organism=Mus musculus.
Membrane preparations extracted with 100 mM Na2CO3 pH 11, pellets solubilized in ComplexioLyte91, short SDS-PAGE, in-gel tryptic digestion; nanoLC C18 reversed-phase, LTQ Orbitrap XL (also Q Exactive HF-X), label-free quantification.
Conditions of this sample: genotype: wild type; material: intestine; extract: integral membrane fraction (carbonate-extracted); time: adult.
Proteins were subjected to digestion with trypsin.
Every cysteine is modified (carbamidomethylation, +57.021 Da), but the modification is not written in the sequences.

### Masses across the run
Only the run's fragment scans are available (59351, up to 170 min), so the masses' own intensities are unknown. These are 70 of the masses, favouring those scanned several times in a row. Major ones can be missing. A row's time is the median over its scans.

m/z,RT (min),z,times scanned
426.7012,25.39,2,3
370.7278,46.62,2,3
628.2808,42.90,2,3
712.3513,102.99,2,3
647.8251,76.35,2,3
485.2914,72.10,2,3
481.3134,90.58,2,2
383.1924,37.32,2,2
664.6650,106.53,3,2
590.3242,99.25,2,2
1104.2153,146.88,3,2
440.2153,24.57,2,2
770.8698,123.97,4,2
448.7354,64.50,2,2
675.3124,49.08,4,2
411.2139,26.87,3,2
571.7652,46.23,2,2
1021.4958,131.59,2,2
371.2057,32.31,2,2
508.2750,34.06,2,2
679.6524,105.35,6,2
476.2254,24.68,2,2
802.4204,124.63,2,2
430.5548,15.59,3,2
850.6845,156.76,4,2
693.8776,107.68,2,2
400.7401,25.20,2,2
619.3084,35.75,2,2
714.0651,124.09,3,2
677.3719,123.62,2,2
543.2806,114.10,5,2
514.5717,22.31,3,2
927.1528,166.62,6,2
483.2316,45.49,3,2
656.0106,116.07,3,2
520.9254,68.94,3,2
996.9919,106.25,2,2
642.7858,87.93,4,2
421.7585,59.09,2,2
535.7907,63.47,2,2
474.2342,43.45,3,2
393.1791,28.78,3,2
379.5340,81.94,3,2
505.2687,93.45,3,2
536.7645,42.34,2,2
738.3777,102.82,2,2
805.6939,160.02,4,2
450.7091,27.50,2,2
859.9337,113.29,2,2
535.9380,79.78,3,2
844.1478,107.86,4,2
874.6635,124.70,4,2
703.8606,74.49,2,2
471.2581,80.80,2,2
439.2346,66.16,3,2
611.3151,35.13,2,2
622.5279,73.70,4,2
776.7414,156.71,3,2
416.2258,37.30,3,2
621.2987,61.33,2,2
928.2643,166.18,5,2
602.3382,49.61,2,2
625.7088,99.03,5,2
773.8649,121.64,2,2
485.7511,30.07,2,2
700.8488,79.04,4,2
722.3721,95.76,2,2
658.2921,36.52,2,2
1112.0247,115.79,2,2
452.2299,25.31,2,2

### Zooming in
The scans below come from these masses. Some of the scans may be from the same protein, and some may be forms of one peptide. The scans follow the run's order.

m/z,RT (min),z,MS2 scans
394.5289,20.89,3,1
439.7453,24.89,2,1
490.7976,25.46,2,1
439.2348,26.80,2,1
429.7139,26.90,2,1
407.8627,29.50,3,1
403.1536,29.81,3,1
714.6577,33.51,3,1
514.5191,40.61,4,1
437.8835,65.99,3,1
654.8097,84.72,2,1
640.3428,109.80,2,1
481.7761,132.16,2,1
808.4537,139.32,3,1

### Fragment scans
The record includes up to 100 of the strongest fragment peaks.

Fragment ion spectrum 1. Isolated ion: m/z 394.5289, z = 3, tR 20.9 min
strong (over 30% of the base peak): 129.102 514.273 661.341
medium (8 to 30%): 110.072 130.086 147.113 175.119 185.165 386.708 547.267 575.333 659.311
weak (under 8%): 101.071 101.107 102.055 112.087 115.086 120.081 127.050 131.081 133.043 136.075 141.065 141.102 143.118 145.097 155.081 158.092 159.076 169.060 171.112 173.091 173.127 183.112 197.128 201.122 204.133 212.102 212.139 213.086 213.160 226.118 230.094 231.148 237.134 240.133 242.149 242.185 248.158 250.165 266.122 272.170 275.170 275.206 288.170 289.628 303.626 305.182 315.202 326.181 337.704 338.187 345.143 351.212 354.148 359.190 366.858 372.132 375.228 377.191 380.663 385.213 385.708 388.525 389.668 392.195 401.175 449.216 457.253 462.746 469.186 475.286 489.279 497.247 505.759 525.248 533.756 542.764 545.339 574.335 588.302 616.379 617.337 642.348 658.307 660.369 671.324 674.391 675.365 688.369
Peak labels:
- y1-H2O, 129.102
- imm H, 110.072
- y1, 147.113
- y1-NH3, 130.086
- y11²⁺, 542.764
- y3, 305.182
- precursor-H2O³⁺, 388.525
- b7²⁺, 354.148
- b5, 469.186
- imm K, 101.107
- b8²⁺, 389.668
- b4, 372.132
- b8-H2O²⁺, 380.663
- a2, 230.094
- y11-H2O²⁺, 533.756
- imm C(cam), 133.043
- b6²⁺, 303.626
- y10²⁺, 462.746
- y5, 475.286
- y2, 248.158
- b7-H2O²⁺, 345.143
Sequences that fit:
1) PCGGPHTAVGTK | confident, 99%
Protein: Dolichyldiphosphatase 1 (Dolpp1, Q9JMF7)

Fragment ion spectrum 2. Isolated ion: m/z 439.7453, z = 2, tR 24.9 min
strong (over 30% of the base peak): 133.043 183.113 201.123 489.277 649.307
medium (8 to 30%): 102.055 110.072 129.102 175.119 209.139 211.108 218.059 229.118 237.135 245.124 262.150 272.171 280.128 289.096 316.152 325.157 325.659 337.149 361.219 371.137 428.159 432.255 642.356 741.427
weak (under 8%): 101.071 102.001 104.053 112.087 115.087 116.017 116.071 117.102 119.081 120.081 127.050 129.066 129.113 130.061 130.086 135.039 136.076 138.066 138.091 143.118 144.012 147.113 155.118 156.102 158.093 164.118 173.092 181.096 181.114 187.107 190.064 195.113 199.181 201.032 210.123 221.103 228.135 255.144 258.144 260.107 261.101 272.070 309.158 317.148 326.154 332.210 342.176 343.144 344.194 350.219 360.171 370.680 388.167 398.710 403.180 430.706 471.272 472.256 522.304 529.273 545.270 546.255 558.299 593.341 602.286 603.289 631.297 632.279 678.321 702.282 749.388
Peak labels:
- y1, 175.119
- y5, 642.356
- imm H, 110.072
- a2, 209.139
- y2, 272.171
- b2, 237.135
- y6, 741.427
- imm E, 102.055
- y1-NH3, 158.093
- y2-NH3, 255.144
- y4, 529.273
- imm R-NH3, 112.087
- b3-H2O, 332.210
- imm Q, 101.071
- imm R, 129.113
- b3, 350.219
Sequences that fit:
1) HVIQEPR | leaning, 70%
Protein: Dolichyldiphosphatase 1 (Dolpp1, Q9JMF7), if the peptide is right

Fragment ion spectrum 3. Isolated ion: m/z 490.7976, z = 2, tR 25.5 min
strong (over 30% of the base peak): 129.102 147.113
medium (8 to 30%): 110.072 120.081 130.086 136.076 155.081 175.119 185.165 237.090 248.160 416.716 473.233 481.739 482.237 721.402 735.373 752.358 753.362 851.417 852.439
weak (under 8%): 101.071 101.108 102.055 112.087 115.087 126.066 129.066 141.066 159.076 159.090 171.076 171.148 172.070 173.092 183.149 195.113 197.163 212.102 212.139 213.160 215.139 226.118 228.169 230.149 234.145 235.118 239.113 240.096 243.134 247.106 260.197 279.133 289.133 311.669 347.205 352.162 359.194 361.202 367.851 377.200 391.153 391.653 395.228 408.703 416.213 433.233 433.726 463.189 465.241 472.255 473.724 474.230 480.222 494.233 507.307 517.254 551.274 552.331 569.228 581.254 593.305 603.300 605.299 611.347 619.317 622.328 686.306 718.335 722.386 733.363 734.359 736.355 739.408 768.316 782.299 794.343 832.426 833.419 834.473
Peak labels:
- y1-H2O, 129.102
- y1, 147.113
- y1-NH3, 130.086
- imm H, 110.072
- b6, 721.402
- b5, 622.328
- b6²⁺, 361.202
- y6, 739.408
- y5, 611.347
- b7, 834.473
- a1, 101.108
- y2, 260.197
- b5²⁺, 311.669
- y6-NH3, 722.386
- imm Q, 101.071
- b5-NH3, 605.299
- b4, 507.307
Sequences that fit:
1) KLQHDVLK | confident, 99%
Protein: Calcium uptake protein 1, mitochondrial (Micu1, Q8VCX5)

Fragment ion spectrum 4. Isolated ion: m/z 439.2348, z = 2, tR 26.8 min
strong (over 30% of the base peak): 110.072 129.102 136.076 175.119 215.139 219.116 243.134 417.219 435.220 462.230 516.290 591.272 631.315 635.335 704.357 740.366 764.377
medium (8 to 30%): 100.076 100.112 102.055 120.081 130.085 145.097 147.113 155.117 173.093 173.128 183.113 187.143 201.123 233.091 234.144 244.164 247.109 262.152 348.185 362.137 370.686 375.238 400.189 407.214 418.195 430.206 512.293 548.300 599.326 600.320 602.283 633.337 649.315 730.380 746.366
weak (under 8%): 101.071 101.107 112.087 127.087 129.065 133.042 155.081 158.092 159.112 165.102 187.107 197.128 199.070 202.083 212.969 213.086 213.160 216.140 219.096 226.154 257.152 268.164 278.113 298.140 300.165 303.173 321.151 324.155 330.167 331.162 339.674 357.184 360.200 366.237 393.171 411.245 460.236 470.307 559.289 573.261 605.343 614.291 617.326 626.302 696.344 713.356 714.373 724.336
Peak labels:
- y6, 635.335
- a2, 215.139
- y7, 764.377
- y1-H2O, 129.102
- b2, 243.134
- y4, 435.220
- y1, 147.113
- y7-H2O, 746.366
- imm E, 102.055
- y2, 234.144
- y3, 348.185
- y5, 548.300
- y1-NH3, 130.085
- y4-NH3, 418.195
- y3-NH3, 331.162
- y6-H2O, 617.326
- b3, 330.167
- imm K, 101.107
Sequences that fit:
1) IESISNSK | confident, 99%
Protein: Macrophage scavenger receptor types I and II (Msr1, P30204)

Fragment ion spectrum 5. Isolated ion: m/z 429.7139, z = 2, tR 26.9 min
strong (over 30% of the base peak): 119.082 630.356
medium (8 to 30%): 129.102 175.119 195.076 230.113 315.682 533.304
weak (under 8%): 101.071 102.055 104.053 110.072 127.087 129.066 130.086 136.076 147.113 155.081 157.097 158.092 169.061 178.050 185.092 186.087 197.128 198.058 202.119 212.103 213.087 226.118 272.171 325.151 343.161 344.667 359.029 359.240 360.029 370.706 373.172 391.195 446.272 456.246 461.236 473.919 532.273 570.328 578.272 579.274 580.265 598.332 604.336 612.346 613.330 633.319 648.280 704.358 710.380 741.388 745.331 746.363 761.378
Peak labels:
- y1-H2O, 129.102
- y1, 147.113
- y7²⁺, 373.172
- y1-NH3, 130.086
- y7, 745.331
- y6, 648.280
- imm E, 102.055
Sequences that fit:
1) LPEDDAAK | fairly confident, 90%
Protein: Polypeptide N-acetylgalactosaminyltransferase 5 (Galnt5, Q8C102)

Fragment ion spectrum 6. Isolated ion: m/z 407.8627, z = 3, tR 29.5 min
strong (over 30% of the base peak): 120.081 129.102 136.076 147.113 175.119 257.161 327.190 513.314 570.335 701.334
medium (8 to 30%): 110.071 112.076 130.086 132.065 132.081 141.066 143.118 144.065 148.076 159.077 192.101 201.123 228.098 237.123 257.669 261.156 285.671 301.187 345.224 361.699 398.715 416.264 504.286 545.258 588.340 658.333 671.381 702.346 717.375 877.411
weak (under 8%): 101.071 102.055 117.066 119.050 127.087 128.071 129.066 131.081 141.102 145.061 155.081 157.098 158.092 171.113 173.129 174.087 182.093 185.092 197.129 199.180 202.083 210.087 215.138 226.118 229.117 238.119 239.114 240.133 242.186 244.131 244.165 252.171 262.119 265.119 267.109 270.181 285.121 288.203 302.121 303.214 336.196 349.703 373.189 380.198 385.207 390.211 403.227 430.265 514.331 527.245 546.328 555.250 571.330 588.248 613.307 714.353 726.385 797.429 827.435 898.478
Peak labels: no ion series assigned
Sequences that fit: no confident match

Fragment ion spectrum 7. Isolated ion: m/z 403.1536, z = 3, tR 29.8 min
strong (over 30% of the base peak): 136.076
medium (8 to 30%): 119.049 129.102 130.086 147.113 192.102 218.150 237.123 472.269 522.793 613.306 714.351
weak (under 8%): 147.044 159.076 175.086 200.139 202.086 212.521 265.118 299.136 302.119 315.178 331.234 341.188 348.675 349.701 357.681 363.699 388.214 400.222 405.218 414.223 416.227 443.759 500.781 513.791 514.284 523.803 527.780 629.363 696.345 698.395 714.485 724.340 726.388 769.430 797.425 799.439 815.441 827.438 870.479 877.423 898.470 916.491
Peak labels: no ion series assigned
Sequences that fit: unassigned

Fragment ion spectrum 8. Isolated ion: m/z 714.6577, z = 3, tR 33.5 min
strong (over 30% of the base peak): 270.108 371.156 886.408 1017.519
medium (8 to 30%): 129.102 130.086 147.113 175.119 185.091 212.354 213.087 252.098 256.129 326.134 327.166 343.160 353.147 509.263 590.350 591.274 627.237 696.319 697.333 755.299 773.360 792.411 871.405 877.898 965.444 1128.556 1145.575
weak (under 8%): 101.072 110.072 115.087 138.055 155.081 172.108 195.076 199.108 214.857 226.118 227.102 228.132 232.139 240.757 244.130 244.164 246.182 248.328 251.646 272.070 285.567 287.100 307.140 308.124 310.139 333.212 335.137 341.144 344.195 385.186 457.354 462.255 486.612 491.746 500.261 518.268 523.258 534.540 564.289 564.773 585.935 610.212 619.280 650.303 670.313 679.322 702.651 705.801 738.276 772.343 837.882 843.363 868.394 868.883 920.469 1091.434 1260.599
Peak labels:
- y16²⁺, 886.408
- y9, 1017.519
- b4, 371.156
- b3, 270.108
- y9²⁺, 509.263
- internal PENGND, 627.237
- b2, 213.087
- a2, 185.091
- b4-H2O, 353.147
- y16-NH3²⁺, 877.898
- y1-H2O, 129.102
- y1, 147.113
- y14²⁺, 773.360
- y7, 792.411
- a4, 343.160
- b3-H2O, 252.098
- internal PGT, 256.129
- y18²⁺, 965.444
- y5, 590.350
- y10-NH3, 1128.556
- y1-NH3, 130.086
- y10, 1145.575
- y8, 920.469
- internal QP, 226.118
- y3, 333.212
- internal PEN, 341.144
- y4, 462.255
- internal PE, 227.102
- imm Q, 101.072
- y11, 1260.599
- internal PG, 155.081
- y2, 246.182
- y9-H2O²⁺, 500.261
- y10-H2O²⁺, 564.289
- internal GND, 287.100
- internal DK, 244.130
- y15²⁺, 837.882
- internal TP, 199.108
- b2-H2O, 195.076
Sequences that fit:
1) DPGTPENGNDQPQSDKESVK | confident, 99%
Protein: Endomucin (Emcn, Q9R0H2)

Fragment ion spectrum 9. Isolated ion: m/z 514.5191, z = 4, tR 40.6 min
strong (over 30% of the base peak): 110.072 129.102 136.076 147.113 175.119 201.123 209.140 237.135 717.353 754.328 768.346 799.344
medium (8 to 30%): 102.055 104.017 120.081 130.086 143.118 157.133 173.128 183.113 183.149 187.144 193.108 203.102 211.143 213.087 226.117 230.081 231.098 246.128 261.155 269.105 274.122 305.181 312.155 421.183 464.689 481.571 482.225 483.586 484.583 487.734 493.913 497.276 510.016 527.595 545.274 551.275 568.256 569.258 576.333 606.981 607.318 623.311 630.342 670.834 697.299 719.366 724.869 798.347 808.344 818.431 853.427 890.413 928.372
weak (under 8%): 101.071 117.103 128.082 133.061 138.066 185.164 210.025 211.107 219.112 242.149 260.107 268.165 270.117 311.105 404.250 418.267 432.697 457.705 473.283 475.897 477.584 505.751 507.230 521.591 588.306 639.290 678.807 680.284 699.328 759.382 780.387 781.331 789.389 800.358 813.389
Peak labels:
- imm H, 110.072
- y1-H2O, 129.102
- a2, 209.140
- y1, 147.113
- b2, 237.135
- y1-NH3, 130.086
- y14³⁺, 483.586
- precursor-H2O⁴⁺, 510.016
- b11²⁺, 623.311
- y16²⁺, 853.427
- y14²⁺, 724.869
- b5, 607.318
- b14³⁺, 527.595
- imm E, 102.055
- y17³⁺, 606.981
- b15³⁺, 551.275
- y6, 576.333
- y3, 305.181
- b13³⁺, 493.913
- y15-H2O²⁺, 780.387
- imm Q, 101.071
- y4, 404.250
- y15²⁺, 789.389
Sequences that fit:
1) HVIQEPR[+14.0157]PCGGPHTAVGTK | leaning, 80%
Protein: Dolichyldiphosphatase 1 (Dolpp1, Q9JMF7), if the peptide is right

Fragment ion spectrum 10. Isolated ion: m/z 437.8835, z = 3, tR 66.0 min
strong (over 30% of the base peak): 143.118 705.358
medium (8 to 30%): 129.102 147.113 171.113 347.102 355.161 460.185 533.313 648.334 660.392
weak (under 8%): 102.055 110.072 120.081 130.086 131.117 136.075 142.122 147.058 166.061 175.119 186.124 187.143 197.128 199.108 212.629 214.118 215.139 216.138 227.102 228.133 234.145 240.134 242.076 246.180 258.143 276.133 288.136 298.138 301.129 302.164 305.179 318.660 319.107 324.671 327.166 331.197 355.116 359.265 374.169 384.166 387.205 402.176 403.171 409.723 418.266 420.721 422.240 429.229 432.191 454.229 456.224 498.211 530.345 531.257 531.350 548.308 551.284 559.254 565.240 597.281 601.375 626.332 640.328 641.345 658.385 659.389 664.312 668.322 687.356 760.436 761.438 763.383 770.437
Peak labels:
- y1-H2O, 129.102
- y1, 147.113
- y5, 648.334
- imm Y, 136.075
- y1-NH3, 130.086
- b3, 402.176
- imm H, 110.072
- imm F, 120.081
- y3, 422.240
- y5²⁺, 324.671
- b5, 664.312
- b4, 565.240
- y9-NH3²⁺, 597.281
- y4, 551.284
- imm E, 102.055
- y2-NH3, 258.143
- b3-H2O, 384.166
Sequences that fit:
1) TYHYVPEFQK | fairly confident, 90%
Protein: Protein YIPF1 (Yipf1, Q91VU1)

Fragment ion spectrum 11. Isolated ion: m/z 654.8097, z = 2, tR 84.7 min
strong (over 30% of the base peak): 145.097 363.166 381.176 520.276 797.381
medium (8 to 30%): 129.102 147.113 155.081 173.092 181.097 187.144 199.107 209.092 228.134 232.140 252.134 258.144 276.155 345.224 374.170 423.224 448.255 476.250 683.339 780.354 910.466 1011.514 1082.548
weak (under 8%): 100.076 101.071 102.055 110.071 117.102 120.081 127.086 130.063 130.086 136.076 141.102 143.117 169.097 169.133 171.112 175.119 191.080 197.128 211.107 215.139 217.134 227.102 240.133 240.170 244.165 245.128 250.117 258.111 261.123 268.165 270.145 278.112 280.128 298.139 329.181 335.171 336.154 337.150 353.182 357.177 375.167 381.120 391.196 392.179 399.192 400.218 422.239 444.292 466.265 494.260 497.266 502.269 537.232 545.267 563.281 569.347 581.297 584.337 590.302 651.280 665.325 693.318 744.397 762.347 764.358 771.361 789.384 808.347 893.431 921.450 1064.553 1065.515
Peak labels: no ion series assigned
Sequences that fit: none found
Several fragments fit a peptide of similar m/z: EPATINYPFEK (2+), giving y1 147.113, b2 227.102, y2 276.155, b3 298.139, y3 423.224, y4 520.276, y5 683.339, y6 797.381, y7 910.466, y8 1011.514, y9 1082.548

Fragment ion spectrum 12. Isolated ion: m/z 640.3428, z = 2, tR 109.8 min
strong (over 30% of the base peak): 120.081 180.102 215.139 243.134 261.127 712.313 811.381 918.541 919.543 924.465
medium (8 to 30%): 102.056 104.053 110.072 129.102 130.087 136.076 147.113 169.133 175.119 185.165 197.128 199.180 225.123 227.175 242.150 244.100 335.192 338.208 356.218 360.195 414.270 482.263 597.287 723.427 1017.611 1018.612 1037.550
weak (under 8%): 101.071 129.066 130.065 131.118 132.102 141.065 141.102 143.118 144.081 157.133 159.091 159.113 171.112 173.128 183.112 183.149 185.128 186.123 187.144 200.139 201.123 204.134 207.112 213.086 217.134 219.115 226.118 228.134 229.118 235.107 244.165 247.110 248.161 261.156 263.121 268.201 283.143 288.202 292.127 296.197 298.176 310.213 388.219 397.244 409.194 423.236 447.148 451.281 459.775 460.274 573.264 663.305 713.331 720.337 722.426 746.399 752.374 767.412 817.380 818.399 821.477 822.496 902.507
Peak labels:
- a2, 215.139
- y7, 811.381
- imm F, 120.081
- y8, 924.465
- y6, 712.313
- b2, 243.134
- y1-H2O, 129.102
- y9, 1037.550
- b3-H2O, 338.208
- y1, 147.113
- y5, 597.287
- b3, 356.218
- y3, 335.192
- y4, 482.263
- a1, 102.056
- b2-H2O, 225.123
- y1-NH3, 130.087
- y2, 248.161
Sequences that fit:
1) EILLVDDFSTK | confident, 99%
Protein: Polypeptide N-acetylgalactosaminyltransferase 5 (Galnt5, Q8C102)
Probably co-isolated: LM[+15.9949]VPVTVVFTR (2+), giving y1 175.119, b2 261.127, b3 360.195, y3 423.236, y8 918.541, y9 1017.611

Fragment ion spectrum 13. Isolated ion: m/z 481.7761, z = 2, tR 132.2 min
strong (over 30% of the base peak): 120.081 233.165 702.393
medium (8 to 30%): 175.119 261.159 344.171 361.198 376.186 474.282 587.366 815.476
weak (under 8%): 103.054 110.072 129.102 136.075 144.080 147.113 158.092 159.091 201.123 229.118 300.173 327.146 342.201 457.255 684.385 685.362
Peak labels:
- imm F, 120.081
- y5, 702.393
- a2, 233.165
- y4, 587.366
- y6, 815.476
- y1, 175.119
- y3, 474.282
- y2, 361.198
- b2, 261.159
- y2-NH3, 344.171
- b3, 376.186
- internal LDL, 342.201
- internal LD, 229.118
- imm W, 159.091
- internal LD-CO, 201.123
- y1-NH3, 158.092
- y3-NH3, 457.255
- y5-NH3, 685.362
- y5-H2O, 684.385
- internal LW, 300.173
Sequences that fit:
1) FLDLLWR | confident, 99%
Protein: Dolichyldiphosphatase 1 (Dolpp1, Q9JMF7)

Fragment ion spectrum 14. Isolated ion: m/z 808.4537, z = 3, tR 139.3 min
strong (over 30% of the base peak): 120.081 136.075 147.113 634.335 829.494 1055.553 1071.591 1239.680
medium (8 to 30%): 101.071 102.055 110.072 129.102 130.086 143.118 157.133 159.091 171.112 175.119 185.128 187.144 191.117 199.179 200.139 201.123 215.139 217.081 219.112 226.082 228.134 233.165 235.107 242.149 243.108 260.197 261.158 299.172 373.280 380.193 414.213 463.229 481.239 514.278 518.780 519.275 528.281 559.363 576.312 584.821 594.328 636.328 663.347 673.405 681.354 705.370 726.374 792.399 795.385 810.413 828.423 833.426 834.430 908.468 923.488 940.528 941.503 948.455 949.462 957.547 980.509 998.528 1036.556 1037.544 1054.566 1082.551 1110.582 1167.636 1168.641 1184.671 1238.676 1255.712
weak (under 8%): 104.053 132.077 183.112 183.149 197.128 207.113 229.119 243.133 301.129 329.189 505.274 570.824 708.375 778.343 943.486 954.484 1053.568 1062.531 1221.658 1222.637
Peak labels:
- b10, 1055.553
- imm F, 120.081
- y7, 829.494
- y9, 1071.591
- y1, 147.113
- b12, 1239.680
- y2, 260.197
- b10-H2O, 1037.544
- y5, 673.405
- b7-H2O, 810.413
- y1-NH3, 130.086
- y1-H2O, 129.102
- b8, 941.503
- b11, 1168.641
- internal LN, 228.134
- b7, 828.423
- y10, 1184.671
- y8-NH3, 940.528
- b5-H2O, 576.312
- y4, 559.363
- b6, 681.354
- y8, 957.547
- b5, 594.328
- b10²⁺, 528.281
- b3, 380.193
- y3, 373.280
- imm H, 110.072
- imm W, 159.091
- y9-NH3, 1054.566
- a1, 102.055
- internal LA-CO, 157.133
- imm Q, 101.071
- b8-H2O, 923.488
- internal LA, 185.128
- b11²⁺, 584.821
- b4, 481.239
- b10-H2O²⁺, 519.275
- b6-H2O, 663.347
- internal IS, 201.123
- internal NQ, 243.108
- y11, 1255.712
- internal LG, 171.112
- a2, 215.139
- y10-NH3, 1167.636
- b9, 998.528
- internal LN-CO, 200.139
- internal GLA, 242.149
- y11-NH3, 1238.676
- internal SF, 235.107
- internal LG-CO, 143.118
- y3²⁺, 187.144
- b4-H2O, 463.229
- internal ALN, 299.172
- internal NWL, 414.213
- b9-H2O, 980.509
- internal FL-CO, 233.165
- internal FL, 261.158
- internal NW, 301.129
- b2, 243.133
- internal IS-H2O, 183.112
- b12-H2O, 1221.658
- internal SF-CO, 207.113
Sequences that fit:
1) ELHTISFLGGLALNQGVNWLIK | confident, 99%
Protein: Dolichyldiphosphatase 1 (Dolpp1, Q9JMF7)
Probably co-isolated: AFEYNMQIFSELDQAGSMLAR (3+), giving y1 175.119, b2 219.112, y6 634.335, y7 705.370, y8 833.426, y9 948.455

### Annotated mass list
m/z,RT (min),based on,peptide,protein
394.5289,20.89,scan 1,PCGGPHTAVGTK,Dolpp1
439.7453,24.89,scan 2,HVIQEPR (uncertain),"Dolpp1, if the peptide is right"
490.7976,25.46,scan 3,KLQHDVLK,Micu1
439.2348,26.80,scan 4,IESISNSK,Msr1
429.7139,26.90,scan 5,LPEDDAAK,Galnt5
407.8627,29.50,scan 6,unlabelled,-
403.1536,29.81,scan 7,unlabelled,-
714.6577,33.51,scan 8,DPGTPENGNDQPQSDKESVK,Emcn
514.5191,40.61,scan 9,HVIQEPR[+14.0157]PCGGPHTAVGTK (uncertain),"Dolpp1, if the peptide is right"
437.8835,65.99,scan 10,TYHYVPEFQK,Yipf1
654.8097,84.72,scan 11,unlabelled,-
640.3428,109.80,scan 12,EILLVDDFSTK,Galnt5
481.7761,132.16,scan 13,FLDLLWR,Dolpp1
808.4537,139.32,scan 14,ELHTISFLGGLALNQGVNWLIK,Dolpp1

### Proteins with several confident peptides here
- Scans 1, 13 and 14: 3 peptides of Dolichyldiphosphatase 1 (Dolpp1, Q9JMF7). These scans cover residues 56-77, 85-96 and 130-136 of its 238 residues. Scans 2 and 9 may belong here too.
- Scans 5 and 12: 2 peptides of Polypeptide N-acetylgalactosaminyltransferase 5 (Galnt5, Q8C102). These scans cover residues 294-301 and 520-530 of its 930 residues.